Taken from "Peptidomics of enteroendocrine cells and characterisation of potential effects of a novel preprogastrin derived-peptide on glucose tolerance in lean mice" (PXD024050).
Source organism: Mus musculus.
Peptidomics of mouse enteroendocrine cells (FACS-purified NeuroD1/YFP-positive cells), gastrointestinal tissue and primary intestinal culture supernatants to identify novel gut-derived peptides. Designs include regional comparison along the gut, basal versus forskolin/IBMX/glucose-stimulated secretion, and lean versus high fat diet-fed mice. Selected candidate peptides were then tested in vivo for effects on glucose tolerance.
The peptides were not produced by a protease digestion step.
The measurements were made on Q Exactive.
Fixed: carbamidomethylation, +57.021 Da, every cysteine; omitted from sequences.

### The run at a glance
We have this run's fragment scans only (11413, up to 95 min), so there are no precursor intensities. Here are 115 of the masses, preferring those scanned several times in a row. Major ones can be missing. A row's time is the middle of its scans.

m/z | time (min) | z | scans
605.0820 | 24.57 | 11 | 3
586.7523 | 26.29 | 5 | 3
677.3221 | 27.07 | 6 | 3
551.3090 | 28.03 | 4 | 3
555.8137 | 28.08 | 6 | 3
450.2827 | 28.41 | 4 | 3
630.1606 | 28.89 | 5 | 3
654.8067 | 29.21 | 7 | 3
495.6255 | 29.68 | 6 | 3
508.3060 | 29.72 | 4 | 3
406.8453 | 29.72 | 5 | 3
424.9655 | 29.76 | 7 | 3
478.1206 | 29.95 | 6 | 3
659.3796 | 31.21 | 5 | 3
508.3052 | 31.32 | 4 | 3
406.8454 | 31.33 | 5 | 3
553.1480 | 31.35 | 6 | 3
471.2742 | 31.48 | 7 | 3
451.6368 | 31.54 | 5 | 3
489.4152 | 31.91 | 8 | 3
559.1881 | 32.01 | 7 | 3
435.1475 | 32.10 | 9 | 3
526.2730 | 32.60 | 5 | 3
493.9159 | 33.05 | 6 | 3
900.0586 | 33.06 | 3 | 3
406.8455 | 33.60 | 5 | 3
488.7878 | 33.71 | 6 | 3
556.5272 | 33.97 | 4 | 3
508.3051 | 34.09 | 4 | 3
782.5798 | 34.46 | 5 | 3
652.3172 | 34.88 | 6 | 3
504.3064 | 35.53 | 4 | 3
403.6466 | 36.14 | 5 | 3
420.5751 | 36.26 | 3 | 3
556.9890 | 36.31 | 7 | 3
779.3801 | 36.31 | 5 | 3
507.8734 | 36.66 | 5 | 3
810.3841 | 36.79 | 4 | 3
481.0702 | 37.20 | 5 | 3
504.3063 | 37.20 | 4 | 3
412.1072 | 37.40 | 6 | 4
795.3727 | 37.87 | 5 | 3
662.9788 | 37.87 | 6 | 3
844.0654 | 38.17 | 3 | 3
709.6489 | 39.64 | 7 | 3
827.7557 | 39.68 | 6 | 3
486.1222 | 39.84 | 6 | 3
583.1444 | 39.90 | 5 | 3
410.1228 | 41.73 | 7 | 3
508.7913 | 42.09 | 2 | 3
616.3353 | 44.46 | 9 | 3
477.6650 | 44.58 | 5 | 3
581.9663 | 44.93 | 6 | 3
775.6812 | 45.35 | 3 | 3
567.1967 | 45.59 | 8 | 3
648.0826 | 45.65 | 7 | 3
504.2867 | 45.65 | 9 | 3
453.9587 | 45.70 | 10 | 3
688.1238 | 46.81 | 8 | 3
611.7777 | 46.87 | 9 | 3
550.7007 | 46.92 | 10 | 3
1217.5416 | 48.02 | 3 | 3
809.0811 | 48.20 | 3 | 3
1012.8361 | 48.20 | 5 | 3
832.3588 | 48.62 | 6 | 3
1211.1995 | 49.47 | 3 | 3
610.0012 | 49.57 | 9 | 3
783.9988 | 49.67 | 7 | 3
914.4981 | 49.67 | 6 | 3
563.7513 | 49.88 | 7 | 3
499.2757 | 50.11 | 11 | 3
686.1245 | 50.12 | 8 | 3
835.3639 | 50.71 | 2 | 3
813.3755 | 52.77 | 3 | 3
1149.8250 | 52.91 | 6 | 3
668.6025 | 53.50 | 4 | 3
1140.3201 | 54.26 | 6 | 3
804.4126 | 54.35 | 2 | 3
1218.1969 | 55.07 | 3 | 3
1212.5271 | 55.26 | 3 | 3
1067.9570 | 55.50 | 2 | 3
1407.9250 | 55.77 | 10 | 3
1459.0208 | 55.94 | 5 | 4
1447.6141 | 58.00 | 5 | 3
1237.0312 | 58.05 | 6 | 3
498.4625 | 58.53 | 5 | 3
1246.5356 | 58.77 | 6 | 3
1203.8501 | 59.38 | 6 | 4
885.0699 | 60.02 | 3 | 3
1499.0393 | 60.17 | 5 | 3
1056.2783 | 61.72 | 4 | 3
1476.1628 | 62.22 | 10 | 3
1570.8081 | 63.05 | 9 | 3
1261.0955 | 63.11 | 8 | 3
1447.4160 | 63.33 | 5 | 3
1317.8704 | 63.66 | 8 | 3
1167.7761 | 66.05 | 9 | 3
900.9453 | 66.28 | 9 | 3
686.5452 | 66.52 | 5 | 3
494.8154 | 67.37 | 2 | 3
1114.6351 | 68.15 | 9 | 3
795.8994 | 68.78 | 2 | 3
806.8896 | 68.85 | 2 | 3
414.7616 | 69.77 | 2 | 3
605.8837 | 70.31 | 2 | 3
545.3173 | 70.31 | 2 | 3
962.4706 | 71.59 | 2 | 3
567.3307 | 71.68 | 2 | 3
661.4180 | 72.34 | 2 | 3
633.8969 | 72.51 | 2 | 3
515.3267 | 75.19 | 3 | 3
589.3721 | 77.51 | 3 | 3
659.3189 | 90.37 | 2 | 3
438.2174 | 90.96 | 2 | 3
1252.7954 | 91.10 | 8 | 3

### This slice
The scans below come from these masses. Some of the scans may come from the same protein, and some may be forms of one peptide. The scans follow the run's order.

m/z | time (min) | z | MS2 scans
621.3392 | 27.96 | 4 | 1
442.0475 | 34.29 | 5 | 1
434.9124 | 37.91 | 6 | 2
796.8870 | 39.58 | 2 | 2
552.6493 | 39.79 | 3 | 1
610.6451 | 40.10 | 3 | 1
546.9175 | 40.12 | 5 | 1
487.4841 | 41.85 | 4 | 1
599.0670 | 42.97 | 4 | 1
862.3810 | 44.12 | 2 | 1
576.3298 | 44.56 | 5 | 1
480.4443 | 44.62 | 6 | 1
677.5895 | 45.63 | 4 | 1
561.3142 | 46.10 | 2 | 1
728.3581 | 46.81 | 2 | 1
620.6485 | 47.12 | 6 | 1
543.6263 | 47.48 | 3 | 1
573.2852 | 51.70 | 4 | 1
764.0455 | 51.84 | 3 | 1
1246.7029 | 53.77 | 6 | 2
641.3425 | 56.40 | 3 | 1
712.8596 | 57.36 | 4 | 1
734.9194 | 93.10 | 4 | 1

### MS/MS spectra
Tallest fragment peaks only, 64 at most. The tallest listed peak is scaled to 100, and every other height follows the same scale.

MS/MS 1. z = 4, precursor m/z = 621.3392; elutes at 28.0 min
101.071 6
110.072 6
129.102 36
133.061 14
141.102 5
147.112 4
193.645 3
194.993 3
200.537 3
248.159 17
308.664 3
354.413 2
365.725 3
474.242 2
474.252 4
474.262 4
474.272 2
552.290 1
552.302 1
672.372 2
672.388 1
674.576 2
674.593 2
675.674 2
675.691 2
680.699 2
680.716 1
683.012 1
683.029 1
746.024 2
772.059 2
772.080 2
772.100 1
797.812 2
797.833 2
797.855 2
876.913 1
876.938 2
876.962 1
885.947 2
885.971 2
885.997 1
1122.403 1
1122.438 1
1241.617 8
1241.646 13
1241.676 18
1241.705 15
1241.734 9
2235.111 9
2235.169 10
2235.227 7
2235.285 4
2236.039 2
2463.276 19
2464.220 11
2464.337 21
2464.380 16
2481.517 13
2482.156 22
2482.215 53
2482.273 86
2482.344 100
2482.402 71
Peak assignments: 147.112 is y1+ +K, 248.159 is y2+ +T, 474.252 is y4+ +PE, 365.725 is y6++ +KK, 672.388 is y12++, 772.080 is y20+++, 308.664 is b5++, 876.938 is b16++, 2235.169 is b20+, 129.102 is y1-H2O+, 876.962 is y16-NH3++, 141.102 is a2+, 101.071 is immonium Q
Hits:
* PAYRQPPESLKLEAGDKKPETK: 90%
Protein: NADH dehydrogenase [ubiquinone] iron-sulfur protein 3, mitochondrial (Ndufs3, Q9DCT2)

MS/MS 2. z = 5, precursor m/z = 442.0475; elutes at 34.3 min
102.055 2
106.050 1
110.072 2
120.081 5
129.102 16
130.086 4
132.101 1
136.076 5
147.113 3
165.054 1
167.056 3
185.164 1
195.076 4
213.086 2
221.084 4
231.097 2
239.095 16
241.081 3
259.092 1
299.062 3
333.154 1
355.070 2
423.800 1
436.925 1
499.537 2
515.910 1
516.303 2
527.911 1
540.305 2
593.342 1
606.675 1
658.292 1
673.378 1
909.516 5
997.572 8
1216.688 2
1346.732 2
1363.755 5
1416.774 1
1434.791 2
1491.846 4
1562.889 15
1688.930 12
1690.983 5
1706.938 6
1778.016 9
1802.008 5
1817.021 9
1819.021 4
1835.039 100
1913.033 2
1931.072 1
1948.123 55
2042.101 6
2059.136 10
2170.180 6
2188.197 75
Peak assignments: 147.113 is y1+ +K, 1216.688 is y11+, 1363.755 is y12+ +F, 1491.846 is y13+ +K, 1562.889 is y14+ +A, 1690.983 is y15+ +K, 1778.016 is y16+ +S, 593.342 is y16+++, 1835.039 is y17+ +G, 1948.123 is y18+ +L, 259.092 is b2+ +EE, 129.102 is y1-H2O+, 130.086 is y1-NH3+, 1346.732 is y12-NH3+, 673.378 is y12-H2O++, 1817.021 is y17-H2O+, 909.516 is y17-NH3++, 2059.136 is y19-H2O+, 241.081 is b2-H2O+, 2042.101 is b19-H2O+, 102.055 is a1+, 231.097 is a2+, 120.081 is immonium F
Hits:
* EELGSKAKFAGRSFRNPLAK: 90%
Protein: Alpha-enolase (Eno1, P17182)

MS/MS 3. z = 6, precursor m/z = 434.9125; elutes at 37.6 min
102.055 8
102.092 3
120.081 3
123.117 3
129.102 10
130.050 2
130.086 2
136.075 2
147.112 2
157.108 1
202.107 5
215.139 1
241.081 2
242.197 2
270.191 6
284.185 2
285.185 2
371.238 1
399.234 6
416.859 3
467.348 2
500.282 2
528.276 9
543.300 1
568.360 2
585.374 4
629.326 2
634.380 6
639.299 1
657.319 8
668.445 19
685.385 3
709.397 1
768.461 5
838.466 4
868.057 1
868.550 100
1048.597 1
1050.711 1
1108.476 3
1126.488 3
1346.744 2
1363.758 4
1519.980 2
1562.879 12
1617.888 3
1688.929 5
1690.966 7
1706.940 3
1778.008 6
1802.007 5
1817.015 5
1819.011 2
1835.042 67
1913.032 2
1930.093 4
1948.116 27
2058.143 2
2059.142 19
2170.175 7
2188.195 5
Compared with scan 2, the neutral mass is about 398.23 Da heavier. Recurring here: scan 2's y1+, y12+, y14+, y15+, y16+, y17+ and y18+. Moved by the same mass: that scan's b2+ to 657.319 (b5+ here).
Peak assignments: 147.112 is y1+ +K, 1363.758 is y12+, 1562.879 is y14+ +AK, 1690.966 is y15+ +K, 1778.008 is y16+ +S, 1835.042 is y17+ +G, 1948.116 is y18+ +L, 270.191 is b2+ +RI, 399.234 is b3+ +E, 528.276 is b4+ +E, 657.319 is b5+ +E, 129.102 is y1-H2O+, 130.086 is y1-NH3+, 1817.015 is y17-H2O+, 1930.093 is y18-H2O+, 2059.142 is y19-H2O+, 2188.195 is y20-H2O+, 242.197 is a2+, 371.238 is a3+, 500.282 is a4+, 629.326 is a5+, 102.055 is immonium E, 120.081 is immonium F
Hits:
* RIEEELGSKAKFAGRSFRNPLAK: 90%
Protein: Alpha-enolase (Eno1, P17182)

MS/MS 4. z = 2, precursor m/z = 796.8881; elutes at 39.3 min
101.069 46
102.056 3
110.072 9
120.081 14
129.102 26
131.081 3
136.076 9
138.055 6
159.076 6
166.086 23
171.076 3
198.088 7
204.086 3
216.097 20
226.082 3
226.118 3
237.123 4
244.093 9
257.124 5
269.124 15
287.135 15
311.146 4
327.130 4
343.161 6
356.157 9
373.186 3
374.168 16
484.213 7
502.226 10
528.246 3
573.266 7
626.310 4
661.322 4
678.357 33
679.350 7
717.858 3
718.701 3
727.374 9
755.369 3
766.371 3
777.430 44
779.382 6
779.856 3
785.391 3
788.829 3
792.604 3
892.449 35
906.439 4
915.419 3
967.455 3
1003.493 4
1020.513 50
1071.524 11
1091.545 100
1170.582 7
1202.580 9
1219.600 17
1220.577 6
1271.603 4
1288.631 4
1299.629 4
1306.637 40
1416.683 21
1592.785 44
Peak assignments: 166.086 is y1+ +F, 237.123 is y2+ +A, 678.357 is y6+, 777.430 is y7+ +V, 892.449 is y8+ +D, 1020.513 is y9+ +Q, 1091.545 is y10+ +A, 1219.600 is y11+ +Q, 1306.637 is y12+ +S, 717.858 is y13++ +Q, 159.076 is b2+ +AS, 287.135 is b3+ +Q, 374.168 is b4+ +S, 502.226 is b5+ +Q, 573.266 is b6+ +A, 915.419 is b9+ +QDV, 1071.524 is b10+ +R, 1170.582 is b11+ +V, 1299.629 is b12+ +E, 661.322 is y6-NH3+, 1003.493 is y9-NH3+, 1202.580 is y11-NH3+, 1288.631 is y12-H2O+, 1416.683 is y13-H2O+, 269.124 is b3-H2O+, 356.157 is b4-H2O+, 484.213 is b5-H2O+, 131.081 is a2+, 198.088 is internal-SQ-H2O, 216.097 is internal-SQ, 244.093 is internal-QD, 343.161 is internal-QDV, 102.056 is immonium E, 120.081 is immonium F
Hits:
* ASQSQAQDVRVEGAF: 99%
Protein: Isocitrate dehydrogenase [NAD] subunit, mitochondrial (Idh3b, Q91VA7)

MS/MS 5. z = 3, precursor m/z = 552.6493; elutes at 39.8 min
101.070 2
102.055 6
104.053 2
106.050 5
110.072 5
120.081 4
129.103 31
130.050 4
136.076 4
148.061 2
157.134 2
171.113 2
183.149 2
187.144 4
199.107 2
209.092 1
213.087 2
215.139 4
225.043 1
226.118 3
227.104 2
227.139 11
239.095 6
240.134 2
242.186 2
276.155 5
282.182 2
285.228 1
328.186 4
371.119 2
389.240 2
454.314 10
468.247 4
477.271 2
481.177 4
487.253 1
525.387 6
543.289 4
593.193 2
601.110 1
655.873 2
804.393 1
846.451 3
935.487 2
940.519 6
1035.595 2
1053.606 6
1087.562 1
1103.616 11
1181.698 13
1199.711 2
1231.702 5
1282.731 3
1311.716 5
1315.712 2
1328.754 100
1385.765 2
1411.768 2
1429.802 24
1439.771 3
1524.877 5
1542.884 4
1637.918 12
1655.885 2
Peak assignments: 148.061 is y1+ +E, 276.155 is y2+ +K, 389.240 is y3+ +L, 1231.702 is y10+, 1328.754 is y11+ +P, 1429.802 is y12+ +T, 477.271 is y12+++, 1542.884 is y13+ +L, 227.139 is b2+ +[Acetyl]-AL, 328.186 is b3+ +T, 130.050 is y1-H2O+, 1311.716 is y11-NH3+, 655.873 is y11-H2O++, 1524.877 is y13-H2O+, 171.113 is internal-TP-CO, 187.144 is internal-LT-CO, 199.107 is internal-TP, 209.092 is internal-PE-H2O, 215.139 is internal-LT, 227.104 is internal-PE, 242.186 is internal-KL, 101.070 is immonium Q, 102.055 is immonium E
Hits:
* [Acetyl]-ALTPELSRQTKLKE: 99%
Protein: Sulfotransferase 1C2 (Sult1c2, Q9D939)

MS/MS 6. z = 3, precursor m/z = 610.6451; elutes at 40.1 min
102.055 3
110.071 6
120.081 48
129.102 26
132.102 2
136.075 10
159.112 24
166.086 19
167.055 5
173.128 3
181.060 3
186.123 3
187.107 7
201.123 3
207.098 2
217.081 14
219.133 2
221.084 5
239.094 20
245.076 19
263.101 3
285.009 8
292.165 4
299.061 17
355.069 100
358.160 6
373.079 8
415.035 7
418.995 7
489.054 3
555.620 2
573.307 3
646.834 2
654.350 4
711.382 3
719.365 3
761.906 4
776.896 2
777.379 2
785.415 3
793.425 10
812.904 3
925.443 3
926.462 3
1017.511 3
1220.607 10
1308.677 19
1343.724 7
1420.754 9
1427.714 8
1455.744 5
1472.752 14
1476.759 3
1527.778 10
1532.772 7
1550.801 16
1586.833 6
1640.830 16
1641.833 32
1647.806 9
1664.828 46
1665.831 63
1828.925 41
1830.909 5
Peak assignments: 166.086 is y1+ +F, 925.443 is y8+, 1472.752 is y12+, 793.425 is y13++ +I, 245.076 is b2+ +DE, 358.160 is b3+ +I, 777.379 is b6+ +YKQ, 719.365 is b12++, 1550.801 is b13+ +L, 1664.828 is b14+ +N, 263.101 is y2-NH3+, 646.834 is y11-NH3++, 1455.744 is y12-NH3+, 1532.772 is b13-H2O+, 1647.806 is b14-NH3+, 217.081 is a2+, 102.055 is immonium E, 120.081 is immonium F, 136.075 is immonium Y, 1665.831 is b14+ isotope
Hits:
* DEIYKQKMGRTSLNF: 99%
Protein: Sulfotransferase 1C2 (Sult1c2, Q9D939)

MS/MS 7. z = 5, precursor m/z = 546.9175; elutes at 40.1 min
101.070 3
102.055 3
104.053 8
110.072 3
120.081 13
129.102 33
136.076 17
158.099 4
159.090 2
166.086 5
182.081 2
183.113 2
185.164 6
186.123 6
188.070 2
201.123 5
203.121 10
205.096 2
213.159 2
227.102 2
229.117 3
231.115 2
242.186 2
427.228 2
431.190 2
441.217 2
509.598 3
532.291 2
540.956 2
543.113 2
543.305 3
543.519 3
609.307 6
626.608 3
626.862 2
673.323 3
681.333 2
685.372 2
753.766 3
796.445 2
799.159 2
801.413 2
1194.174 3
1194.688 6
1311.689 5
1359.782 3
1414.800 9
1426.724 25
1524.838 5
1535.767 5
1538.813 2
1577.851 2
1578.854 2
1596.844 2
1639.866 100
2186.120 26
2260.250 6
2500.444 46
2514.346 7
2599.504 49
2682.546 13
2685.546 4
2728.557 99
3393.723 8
Peak assignments: 205.096 is y1+ +W, 431.190 is y3+ +PE, 673.323 is y5+ +NK, 801.413 is y6+ +K, 1596.844 is y13+, 753.766 is y19+++, 1194.174 is y20++ +K, 796.445 is y20+++, 2500.444 is y21+ +L, 2599.504 is y22+ +V, 231.115 is b2+ +MV, 1578.854 is y13-H2O+, 203.121 is a2+, 543.305 is precursor-H2O^5, 543.519 is precursor-NH3^5, 102.055 is immonium E, 104.053 is immonium M, 110.072 is immonium H, 159.090 is immonium W
Hits:
* MVLKAKGIRHEVININLKNKPEW: 90%
Protein: Glutathione S-transferase omega-1 (Gsto1, O09131)

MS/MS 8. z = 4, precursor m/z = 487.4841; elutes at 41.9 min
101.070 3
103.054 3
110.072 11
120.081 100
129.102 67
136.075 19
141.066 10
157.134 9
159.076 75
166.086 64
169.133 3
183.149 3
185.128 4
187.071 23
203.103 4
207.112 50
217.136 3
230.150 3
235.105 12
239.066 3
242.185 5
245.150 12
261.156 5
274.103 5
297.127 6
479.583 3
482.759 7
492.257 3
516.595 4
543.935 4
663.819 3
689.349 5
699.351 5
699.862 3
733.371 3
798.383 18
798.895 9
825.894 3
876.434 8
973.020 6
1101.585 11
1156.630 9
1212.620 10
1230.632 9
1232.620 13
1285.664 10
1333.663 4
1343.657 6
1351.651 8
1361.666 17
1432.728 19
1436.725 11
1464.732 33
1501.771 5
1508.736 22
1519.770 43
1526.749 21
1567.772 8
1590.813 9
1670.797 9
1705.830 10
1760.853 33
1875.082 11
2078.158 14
Peak assignments: 166.086 is y1+ +F, 297.127 is y2+ +M, 699.351 is y11++, 1526.749 is y12+ +E, 1760.853 is y14+ +SF, 187.071 is b2+ +DA, 274.103 is b3+ +S, 825.894 is b14++, 1508.736 is y12-H2O+, 159.076 is a2+, 120.081 is immonium F
Hits:
* DASFETKESRKEELMF: 90%
Protein: Destrin (Dstn, Q9R0P5)

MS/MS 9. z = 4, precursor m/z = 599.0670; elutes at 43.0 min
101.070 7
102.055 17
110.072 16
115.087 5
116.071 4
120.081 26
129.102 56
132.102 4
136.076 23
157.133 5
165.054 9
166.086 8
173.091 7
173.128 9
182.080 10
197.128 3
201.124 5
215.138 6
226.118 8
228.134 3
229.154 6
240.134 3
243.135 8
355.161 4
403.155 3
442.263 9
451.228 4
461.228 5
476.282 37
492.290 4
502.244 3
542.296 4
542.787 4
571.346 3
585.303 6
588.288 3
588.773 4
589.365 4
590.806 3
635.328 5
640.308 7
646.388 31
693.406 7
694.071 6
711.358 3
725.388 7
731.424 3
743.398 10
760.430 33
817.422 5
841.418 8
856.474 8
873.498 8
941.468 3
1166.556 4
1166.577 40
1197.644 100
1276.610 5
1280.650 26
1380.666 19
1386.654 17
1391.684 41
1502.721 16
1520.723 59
Peak assignments: 132.102 is y1+ +L, 476.282 is y4+ +TRS, 589.365 is y5+ +I, 646.388 is y6+ +G, 760.430 is y7+ +N, 243.135 is b2+ +IE, 451.228 is b4+ +AH, 226.118 is b4++, 1166.577 is b12+, 1391.684 is b14+ +PQ, 1520.723 is b15+ +E, 201.124 is y2-H2O+, 743.398 is y7-NH3+, 1502.721 is b15-H2O+, 215.138 is a2+, 228.134 is internal-LN, 355.161 is internal-PQE, 101.070 is immonium Q, 102.055 is immonium E, 110.072 is immonium H
Hits:
* IEAHGTGTKVGDPQELNGITRSL: 90%
Protein: Fatty acid synthase (Fasn, P19096)

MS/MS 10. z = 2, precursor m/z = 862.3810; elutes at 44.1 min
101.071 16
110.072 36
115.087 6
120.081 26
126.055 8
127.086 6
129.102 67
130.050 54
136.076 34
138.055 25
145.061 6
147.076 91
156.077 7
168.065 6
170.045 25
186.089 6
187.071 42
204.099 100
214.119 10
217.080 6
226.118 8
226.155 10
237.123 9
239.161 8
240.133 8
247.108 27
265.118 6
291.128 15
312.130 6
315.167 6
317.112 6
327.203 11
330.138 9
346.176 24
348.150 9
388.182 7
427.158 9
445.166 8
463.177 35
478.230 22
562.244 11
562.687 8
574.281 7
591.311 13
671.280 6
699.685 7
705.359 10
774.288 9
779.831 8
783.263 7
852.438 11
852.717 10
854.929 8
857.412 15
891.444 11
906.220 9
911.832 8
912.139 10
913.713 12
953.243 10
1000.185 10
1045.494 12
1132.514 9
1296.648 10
Peak assignments: 147.076 is y1+ +Q, 204.099 is y2+ +G, 291.128 is y3+ +S, 348.150 is y4+ +G, 463.177 is y5+ +D, 562.244 is y6+ +V, 265.118 is b2+ +YT, 478.230 is b4+ +VN, 591.311 is b5+ +I, 705.359 is b6+ +N, 130.050 is y1-NH3+, 187.071 is y2-NH3+, 330.138 is y4-H2O+, 445.166 is y5-H2O+, 247.108 is b2-H2O+, 346.176 is b3-H2O+, 574.281 is b5-NH3+, 237.123 is a2+, 145.061 is internal-GS, 214.119 is internal-VN, 315.167 is internal-TVN, 327.203 is internal-VNI, 101.071 is immonium Q, 136.076 is immonium Y
Hits:
* YTVNINGNDGNVDGSGQ: 99%
Protein: Gastrokine-1 (Gkn1, Q9CR36)

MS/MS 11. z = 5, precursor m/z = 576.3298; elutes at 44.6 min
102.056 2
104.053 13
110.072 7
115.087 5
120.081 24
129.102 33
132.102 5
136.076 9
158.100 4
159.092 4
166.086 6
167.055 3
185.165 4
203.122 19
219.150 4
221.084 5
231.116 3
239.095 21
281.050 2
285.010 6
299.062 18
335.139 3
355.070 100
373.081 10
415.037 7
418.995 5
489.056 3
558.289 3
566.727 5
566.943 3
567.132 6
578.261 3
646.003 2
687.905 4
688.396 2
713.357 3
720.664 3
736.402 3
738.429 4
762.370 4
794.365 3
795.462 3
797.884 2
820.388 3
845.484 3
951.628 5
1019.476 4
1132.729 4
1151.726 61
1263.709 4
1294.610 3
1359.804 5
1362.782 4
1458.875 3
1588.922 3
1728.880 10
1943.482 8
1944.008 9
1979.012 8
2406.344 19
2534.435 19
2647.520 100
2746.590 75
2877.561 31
Compared with scan 7, this peptide measures about 147.06 Da heavier. The peaks in common include that scan's b2+. Shifted by that mass, divided by the ion's charge: scan 7's y3+ to 578.261 (y4+ here), y20+++ to 845.484 (y21+++ here), y21+ to 2647.520 (y22+ here), y22+ to 2746.590 (y23+ here).
Peak assignments: 166.086 is y1+ +F, 578.261 is y4+ +PEW, 736.402 is y18+++, 2406.344 is y20+ +AK, 2534.435 is y21+ +K, 845.484 is y21+++, 2647.520 is y22+ +L, 2746.590 is y23+ +V, 231.116 is b2+ +MV, 795.462 is b14++, 203.122 is a2+, 102.056 is immonium E, 104.053 is immonium M, 110.072 is immonium H, 120.081 is immonium F, 159.092 is immonium W
Hits:
* MVLKAKGIRHEVININLKNKPEWF: 90%
Protein: Glutathione S-transferase omega-1 (Gsto1, O09131)

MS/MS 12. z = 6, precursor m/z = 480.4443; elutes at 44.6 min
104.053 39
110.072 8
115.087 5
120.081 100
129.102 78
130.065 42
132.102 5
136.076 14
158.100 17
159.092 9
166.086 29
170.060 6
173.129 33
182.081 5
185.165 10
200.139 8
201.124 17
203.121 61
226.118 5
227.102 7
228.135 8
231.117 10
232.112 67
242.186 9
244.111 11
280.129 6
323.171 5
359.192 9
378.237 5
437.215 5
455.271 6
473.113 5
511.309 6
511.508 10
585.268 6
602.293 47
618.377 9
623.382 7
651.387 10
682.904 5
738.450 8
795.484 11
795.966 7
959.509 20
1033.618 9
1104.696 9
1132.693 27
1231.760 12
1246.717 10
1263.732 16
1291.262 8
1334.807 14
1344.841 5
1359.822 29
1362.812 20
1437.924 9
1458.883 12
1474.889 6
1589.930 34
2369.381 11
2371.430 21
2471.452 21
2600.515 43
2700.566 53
Peak assignments: 166.086 is y1+ +F, 231.117 is b2+ +MV, 1263.732 is b11+, 1362.812 is b12+ +V, 738.450 is b13++ +I, 1589.930 is b14+ +N, 795.484 is b14++, 455.271 is b4-NH3+, 228.135 is b4-NH3++, 1246.717 is b11-NH3+, 1458.883 is b13-NH3+, 203.121 is a2+, 1334.807 is a12+, 104.053 is immonium M, 110.072 is immonium H, 120.081 is immonium F, 159.092 is immonium W
Hits:
* MVLKAKGIRHEVININLKNKPEWF: 90%
Protein: Glutathione S-transferase omega-1 (Gsto1, O09131)

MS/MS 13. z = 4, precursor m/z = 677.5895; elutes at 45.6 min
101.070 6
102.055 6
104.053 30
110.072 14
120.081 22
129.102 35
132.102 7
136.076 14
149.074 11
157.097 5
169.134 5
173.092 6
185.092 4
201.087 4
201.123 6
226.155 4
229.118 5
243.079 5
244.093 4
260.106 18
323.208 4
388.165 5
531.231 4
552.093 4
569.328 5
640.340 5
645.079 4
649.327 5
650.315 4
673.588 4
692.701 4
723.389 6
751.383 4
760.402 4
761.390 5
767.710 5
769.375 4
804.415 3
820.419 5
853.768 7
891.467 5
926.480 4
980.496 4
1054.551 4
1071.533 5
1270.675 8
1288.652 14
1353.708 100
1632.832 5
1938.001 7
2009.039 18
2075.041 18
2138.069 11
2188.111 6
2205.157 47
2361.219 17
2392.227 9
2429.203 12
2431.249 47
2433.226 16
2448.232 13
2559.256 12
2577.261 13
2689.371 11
Peak assignments: 132.102 is y1+ +L, 1071.533 is y8+, 1270.675 is y10+ +AK, 1938.001 is y16+, 2009.039 is y17+ +A, 1054.551 is y18++ +V, 2205.157 is y19+ +P, 2448.232 is y21+ +QD, 260.106 is b2+ +MQ, 388.165 is b3+ +Q, 1288.652 is b22++, 229.118 is y2-NH3+, 2188.111 is y19-NH3+, 2431.249 is y21-NH3+, 243.079 is b2-NH3+, 2559.256 is b22-NH3+, 101.070 is immonium Q, 102.055 is immonium E, 104.053 is immonium M, 110.072 is immonium H, 136.076 is immonium Y
Hits:
* MQQDPVASSHKIDAKTYREYLNL: 90%
Protein: Glutathione S-transferase omega-1 (Gsto1, O09131)

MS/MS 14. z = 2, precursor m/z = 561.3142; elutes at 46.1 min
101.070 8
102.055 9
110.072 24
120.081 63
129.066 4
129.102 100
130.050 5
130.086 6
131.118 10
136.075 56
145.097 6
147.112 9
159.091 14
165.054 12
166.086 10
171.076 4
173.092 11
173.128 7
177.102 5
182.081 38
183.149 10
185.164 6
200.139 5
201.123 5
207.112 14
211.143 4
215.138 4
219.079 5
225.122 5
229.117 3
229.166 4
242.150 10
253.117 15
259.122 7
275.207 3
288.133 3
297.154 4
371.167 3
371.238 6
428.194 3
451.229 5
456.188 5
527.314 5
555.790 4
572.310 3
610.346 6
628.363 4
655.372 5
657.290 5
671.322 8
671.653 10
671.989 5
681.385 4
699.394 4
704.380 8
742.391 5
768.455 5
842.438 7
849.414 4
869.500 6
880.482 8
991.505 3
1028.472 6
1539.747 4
Peak assignments: 182.081 is y1+ +Y, 253.117 is y2+ +A, 215.138 is b2+ +TI, 628.363 is b7+, 699.394 is b8+ +A, 869.500 is b10+ +AV, 610.346 is b7-H2O+, 681.385 is b8-H2O+, 242.150 is internal-AAV, 136.075 is immonium Y
Hits:
* TIGLSVGAAVAY: 90%
* IQGKDLLTAY: 5%
Protein: Inactive tyrosine-protein kinase 7 (Ptk7, Q8BKG3)

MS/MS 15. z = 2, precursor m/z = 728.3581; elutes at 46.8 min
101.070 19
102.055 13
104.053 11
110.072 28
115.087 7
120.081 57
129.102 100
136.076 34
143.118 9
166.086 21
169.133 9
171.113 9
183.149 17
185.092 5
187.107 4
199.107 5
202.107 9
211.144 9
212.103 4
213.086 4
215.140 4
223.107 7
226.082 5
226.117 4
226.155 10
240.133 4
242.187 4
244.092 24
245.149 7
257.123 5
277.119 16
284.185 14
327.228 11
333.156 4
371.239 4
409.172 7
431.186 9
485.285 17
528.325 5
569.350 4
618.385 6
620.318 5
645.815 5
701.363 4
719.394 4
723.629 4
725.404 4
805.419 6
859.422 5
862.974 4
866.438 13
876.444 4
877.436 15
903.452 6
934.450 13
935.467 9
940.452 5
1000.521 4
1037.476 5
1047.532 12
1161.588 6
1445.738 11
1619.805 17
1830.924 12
Peak assignments: 166.086 is y1+ +F, 409.172 is y3+ +NE, 242.187 is b2+ +LK, 877.436 is b8+, 934.450 is b9+ +G, 1047.532 is b10+ +I, 1161.588 is b11+ +N, 645.815 is b12++ +E, 277.119 is y2-H2O+, 859.422 is b8-H2O+, 101.070 is immonium Q, 102.055 is immonium E, 120.081 is immonium F
Hits:
* LKGSFSEQGINEF: 90%
Protein: Protein disulfide-isomerase A6 (Pdia6, Q922R8)

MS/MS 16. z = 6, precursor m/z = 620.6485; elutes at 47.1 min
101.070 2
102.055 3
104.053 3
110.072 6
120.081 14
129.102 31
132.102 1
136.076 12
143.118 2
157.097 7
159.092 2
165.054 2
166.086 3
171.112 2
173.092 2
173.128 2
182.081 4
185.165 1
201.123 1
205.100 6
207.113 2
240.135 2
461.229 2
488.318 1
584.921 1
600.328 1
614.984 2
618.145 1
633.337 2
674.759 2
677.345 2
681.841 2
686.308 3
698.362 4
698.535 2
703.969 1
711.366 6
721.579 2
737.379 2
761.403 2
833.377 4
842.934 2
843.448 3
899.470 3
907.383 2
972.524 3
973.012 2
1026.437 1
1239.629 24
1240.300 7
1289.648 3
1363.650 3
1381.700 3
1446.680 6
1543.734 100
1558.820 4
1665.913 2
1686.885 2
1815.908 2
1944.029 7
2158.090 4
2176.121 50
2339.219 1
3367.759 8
Peak assignments: -
Hits: none found

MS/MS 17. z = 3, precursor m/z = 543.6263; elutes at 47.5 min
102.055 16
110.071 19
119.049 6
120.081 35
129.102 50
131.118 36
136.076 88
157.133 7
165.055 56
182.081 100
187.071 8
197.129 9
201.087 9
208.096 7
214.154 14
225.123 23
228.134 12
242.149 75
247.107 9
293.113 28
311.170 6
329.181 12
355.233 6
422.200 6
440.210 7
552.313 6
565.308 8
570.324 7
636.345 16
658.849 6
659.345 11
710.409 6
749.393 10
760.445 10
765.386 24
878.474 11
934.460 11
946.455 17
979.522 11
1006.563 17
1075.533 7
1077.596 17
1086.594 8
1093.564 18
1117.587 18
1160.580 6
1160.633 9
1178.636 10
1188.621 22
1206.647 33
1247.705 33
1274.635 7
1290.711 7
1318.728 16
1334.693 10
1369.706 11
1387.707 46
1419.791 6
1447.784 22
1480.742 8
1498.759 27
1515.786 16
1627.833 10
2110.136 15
Peak assignments: 182.081 is y1+ +Y, 946.455 is y8+, 1160.580 is y10+ +TI, 1274.635 is y11+ +N, 1387.707 is y12+ +L, 1515.786 is y13+ +Q, 242.149 is b2+ +IQ, 355.233 is b3+ +L, 570.324 is b5+ +NT, 1247.705 is b11+, 1318.728 is b12+ +A, 1447.784 is b13+ +E, 293.113 is y2-H2O+, 1369.706 is y12-H2O+, 1498.759 is y13-NH3+, 749.393 is y13-H2O++, 225.123 is b2-NH3+, 552.313 is b5-H2O+, 214.154 is a2+, 1419.791 is a13+, 187.071 is internal-DA, 201.087 is internal-AE, 228.134 is internal-LN, 311.170 is internal-LNT-H2O, 329.181 is internal-LNT, 102.055 is immonium E, 110.071 is immonium H, 136.076 is immonium Y
Hits:
* IQLNTIAKHIDAEY: 99%
Protein: Short/branched chain specific acyl-CoA dehydrogenase, mitochondrial (Acadsb, Q9DBL1)

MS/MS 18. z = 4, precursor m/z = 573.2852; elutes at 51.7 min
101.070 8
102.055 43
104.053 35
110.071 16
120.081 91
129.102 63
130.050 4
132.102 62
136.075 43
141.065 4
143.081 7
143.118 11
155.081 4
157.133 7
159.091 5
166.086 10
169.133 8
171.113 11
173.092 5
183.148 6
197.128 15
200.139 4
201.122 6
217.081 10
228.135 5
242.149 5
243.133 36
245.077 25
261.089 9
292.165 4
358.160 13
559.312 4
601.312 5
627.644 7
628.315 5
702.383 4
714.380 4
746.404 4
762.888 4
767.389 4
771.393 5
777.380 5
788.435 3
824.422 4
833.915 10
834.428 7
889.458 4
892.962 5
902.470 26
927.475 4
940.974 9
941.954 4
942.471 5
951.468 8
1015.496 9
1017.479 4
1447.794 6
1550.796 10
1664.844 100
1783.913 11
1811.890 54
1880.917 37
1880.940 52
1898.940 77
Against scan 6, this peptide measures about 460.20 Da heavier. The peaks in common include scan 6's b2+, b3+, b6+, b13+ and b14+.
Peak assignments: 132.102 is y1+ +L, 245.077 is b2+ +DE, 358.160 is b3+ +I, 777.380 is b6+ +YKQ, 1550.796 is b13+, 1664.844 is b14+ +N, 1811.890 is b15+ +F, 1898.940 is b16+ +S, 1015.496 is b17++ +M, 243.133 is y2-H2O+, 767.389 is b13-NH3++, 1880.940 is b16-H2O+, 940.974 is b16-H2O++, 217.081 is a2+, 1783.913 is a15+, 200.139 is internal-LN-CO, 201.122 is internal-SL, 228.135 is internal-LN, 261.089 is internal-ME, 292.165 is internal-YK, 101.070 is immonium Q, 102.055 is immonium E, 104.053 is immonium M, 120.081 is immonium F, 136.075 is immonium Y
Hits:
* DEIYKQKMGRTSLNFSMEL: 99%
Protein: Sulfotransferase 1C2 (Sult1c2, Q9D939)

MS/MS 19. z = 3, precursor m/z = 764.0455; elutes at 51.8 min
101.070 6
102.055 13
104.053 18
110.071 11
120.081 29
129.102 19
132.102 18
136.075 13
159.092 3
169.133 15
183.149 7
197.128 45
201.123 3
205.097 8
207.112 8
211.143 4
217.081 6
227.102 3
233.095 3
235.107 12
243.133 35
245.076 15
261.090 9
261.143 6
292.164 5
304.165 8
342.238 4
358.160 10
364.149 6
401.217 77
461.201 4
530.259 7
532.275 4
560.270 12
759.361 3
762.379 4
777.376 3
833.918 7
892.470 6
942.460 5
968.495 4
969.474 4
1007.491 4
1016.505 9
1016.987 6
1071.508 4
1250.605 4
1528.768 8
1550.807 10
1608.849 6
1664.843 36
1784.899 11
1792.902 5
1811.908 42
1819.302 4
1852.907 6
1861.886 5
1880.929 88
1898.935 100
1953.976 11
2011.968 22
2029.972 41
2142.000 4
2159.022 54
Same neutral mass as scan 18, at another charge and at about the same time. Shared peaks include scan 18's b2+, b3+, b6+, b13+, b14+, b15+, b16+ and y1+.
Peak assignments: 132.102 is y1+ +L, 261.143 is y2+ +E, 245.076 is b2+ +DE, 358.160 is b3+ +I, 777.376 is b6+ +YKQ, 1550.807 is b13+, 1664.843 is b14+ +N, 1811.908 is b15+ +F, 1898.935 is b16+ +S, 2029.972 is b17+ +M, 2159.022 is b18+ +E, 243.133 is y2-H2O+, 461.201 is y4-H2O+, 759.361 is b6-H2O+, 1880.929 is b16-H2O+, 2011.968 is b17-H2O+, 2142.000 is b18-NH3+, 1071.508 is b18-NH3++, 217.081 is a2+, 201.123 is internal-SL, 207.112 is internal-FS-CO, 233.095 is internal-ME-CO, 235.107 is internal-FS, 261.090 is internal-ME, 292.164 is internal-YK, 101.070 is immonium Q, 102.055 is immonium E, 104.053 is immonium M, 120.081 is immonium F, 136.075 is immonium Y
Hits:
* DEIYKQKMGRTSLNFSMEL: 99%
Protein: Sulfotransferase 1C2 (Sult1c2, Q9D939)

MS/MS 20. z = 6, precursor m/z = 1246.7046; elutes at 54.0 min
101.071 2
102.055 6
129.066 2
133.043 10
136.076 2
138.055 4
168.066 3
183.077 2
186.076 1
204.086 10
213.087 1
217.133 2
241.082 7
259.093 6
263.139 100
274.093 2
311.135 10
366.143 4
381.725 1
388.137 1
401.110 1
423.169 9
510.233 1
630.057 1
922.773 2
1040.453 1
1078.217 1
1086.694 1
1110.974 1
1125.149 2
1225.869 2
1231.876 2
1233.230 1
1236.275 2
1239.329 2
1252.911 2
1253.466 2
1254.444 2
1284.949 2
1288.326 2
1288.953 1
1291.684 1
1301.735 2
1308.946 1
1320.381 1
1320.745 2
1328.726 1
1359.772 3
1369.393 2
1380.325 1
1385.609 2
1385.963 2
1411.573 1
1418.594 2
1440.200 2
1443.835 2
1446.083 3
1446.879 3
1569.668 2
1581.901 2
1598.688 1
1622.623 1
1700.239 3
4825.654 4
Peak assignments: -
Hits: none found

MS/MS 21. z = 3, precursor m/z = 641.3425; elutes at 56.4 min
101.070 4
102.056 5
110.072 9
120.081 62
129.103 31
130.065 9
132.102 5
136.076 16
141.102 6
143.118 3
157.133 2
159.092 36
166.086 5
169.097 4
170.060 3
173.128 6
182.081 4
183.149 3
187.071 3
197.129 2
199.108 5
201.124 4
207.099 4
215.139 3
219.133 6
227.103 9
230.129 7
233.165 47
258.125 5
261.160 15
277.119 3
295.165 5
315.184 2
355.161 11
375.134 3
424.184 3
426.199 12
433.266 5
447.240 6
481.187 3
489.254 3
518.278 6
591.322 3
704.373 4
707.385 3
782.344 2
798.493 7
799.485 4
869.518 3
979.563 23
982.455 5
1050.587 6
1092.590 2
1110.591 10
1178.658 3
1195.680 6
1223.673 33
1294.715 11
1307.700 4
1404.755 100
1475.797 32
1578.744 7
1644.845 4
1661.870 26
Peak assignments: 182.081 is y1+ +Y, 295.165 is y2+ +I, 979.563 is y8+, 1178.658 is y10+ +QA, 1307.700 is y11+ +E, 1404.755 is y12+ +P, 1475.797 is y13+ +A, 1661.870 is y14+ +W, 261.160 is b2+ +FL, 447.240 is b3+ +W, 518.278 is b4+ +A, 1644.845 is y14-NH3+, 233.165 is a2+, 141.102 is internal-AP-CO, 169.097 is internal-AP, 199.108 is internal-PE-CO, 227.103 is internal-PE, 230.129 is internal-WA-CO, 258.125 is internal-WA, 355.161 is internal-PEQ, 426.199 is internal-APEQ, 101.070 is immonium Q, 102.056 is immonium E, 120.081 is immonium F, 136.076 is immonium Y, 159.092 is immonium W
Hits:
* FLWAPEQAPLKSKMIY: 90%
Protein: Destrin (Dstn, Q9R0P5)

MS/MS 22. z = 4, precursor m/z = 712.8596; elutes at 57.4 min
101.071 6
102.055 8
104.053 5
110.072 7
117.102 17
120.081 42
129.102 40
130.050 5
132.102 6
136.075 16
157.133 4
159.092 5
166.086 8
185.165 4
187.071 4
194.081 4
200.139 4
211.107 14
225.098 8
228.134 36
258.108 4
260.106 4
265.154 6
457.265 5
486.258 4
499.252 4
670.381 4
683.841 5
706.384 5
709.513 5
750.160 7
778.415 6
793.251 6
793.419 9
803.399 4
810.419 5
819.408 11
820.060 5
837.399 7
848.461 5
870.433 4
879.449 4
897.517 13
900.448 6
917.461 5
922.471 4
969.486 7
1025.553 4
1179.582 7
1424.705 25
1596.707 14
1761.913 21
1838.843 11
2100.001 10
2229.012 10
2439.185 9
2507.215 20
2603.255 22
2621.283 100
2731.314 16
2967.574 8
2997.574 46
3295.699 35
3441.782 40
Peak assignments: 166.086 is y1+ +F, 265.154 is y2+ +V, 793.419 is y6+, 922.471 is y7+ +E, 1596.707 is y13+, 1838.843 is y15+ +NQ, 2621.283 is y22+, 228.134 is b2+ +VQ, 897.517 is b8+, 819.408 is b21+++, 2603.255 is y22-H2O+, 2731.314 is y23-H2O+, 211.107 is b2-NH3+, 200.139 is a2+, 1424.705 is precursor++, 101.071 is immonium Q, 102.055 is immonium E, 104.053 is immonium M, 120.081 is immonium F
Hits:
* VQLTVREAINQGMDEELERDEKVF: 90%
Protein: Pyruvate dehydrogenase E1 component subunit beta, mitochondrial (Pdhb, Q9D051)

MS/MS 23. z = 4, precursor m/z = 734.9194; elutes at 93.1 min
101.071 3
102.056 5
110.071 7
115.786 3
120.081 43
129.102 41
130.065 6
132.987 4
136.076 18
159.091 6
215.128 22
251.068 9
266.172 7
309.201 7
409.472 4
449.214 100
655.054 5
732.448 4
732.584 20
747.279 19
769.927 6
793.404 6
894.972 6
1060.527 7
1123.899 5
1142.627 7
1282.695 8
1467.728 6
Peak assignments: -
Hits: unidentified

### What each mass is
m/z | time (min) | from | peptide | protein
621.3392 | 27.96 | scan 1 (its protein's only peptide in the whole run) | PAYRQPPESLKLEAGDKKPETK | Ndufs3 (rests on one peptide)
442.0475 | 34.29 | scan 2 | EELGSKAKFAGRSFRNPLAK | Eno1
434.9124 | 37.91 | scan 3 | RIEEELGSKAKFAGRSFRNPLAK | Eno1
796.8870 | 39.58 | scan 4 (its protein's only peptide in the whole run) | ASQSQAQDVRVEGAF | Idh3b (rests on one peptide)
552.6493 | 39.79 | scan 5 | [Acetyl]-ALTPELSRQTKLKE | Sult1c2
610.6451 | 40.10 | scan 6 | DEIYKQKMGRTSLNF | Sult1c2
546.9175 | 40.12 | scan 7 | MVLKAKGIRHEVININLKNKPEW | Gsto1
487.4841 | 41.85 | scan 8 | DASFETKESRKEELMF | Dstn
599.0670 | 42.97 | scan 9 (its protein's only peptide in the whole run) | IEAHGTGTKVGDPQELNGITRSL | Fasn (rests on one peptide)
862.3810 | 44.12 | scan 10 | YTVNINGNDGNVDGSGQ | Gkn1
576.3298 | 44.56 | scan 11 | MVLKAKGIRHEVININLKNKPEWF | Gsto1
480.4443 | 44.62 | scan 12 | MVLKAKGIRHEVININLKNKPEWF | Gsto1
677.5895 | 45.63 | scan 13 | MQQDPVASSHKIDAKTYREYLNL | Gsto1
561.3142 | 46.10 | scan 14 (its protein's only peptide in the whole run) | TIGLSVGAAVAY | Ptk7 (rests on one peptide)
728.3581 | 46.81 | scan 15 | LKGSFSEQGINEF | Pdia6
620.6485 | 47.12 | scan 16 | unassigned | -
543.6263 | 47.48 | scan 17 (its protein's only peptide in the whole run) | IQLNTIAKHIDAEY | Acadsb (rests on one peptide)
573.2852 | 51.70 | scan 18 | DEIYKQKMGRTSLNFSMEL | Sult1c2
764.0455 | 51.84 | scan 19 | DEIYKQKMGRTSLNFSMEL | Sult1c2
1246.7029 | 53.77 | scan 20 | unassigned | -
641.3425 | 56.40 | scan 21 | FLWAPEQAPLKSKMIY | Dstn
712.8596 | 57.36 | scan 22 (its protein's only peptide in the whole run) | VQLTVREAINQGMDEELERDEKVF | Pdhb (rests on one peptide)
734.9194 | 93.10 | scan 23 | unassigned | -

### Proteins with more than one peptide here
- Scans 2 and 3: 2 peptides of Alpha-enolase (Eno1, P17182). These scans cover residues 412-434 of its 434 residues.
- Scans 5, 6, 18 and 19: 3 peptides of Sulfotransferase 1C2 (Sult1c2, Q9D939). These scans cover residues 2-15 and 278-296 of its 296 residues.
- Scans 7, 11, 12 and 13: 3 peptides of Glutathione S-transferase omega-1 (Gsto1, O09131). These scans cover residues 40-63 and 205-227 of its 240 residues.
- Scans 8 and 21: 2 peptides of Destrin (Dstn, Q9R0P5). These scans cover residues 86-117 of its 165 residues.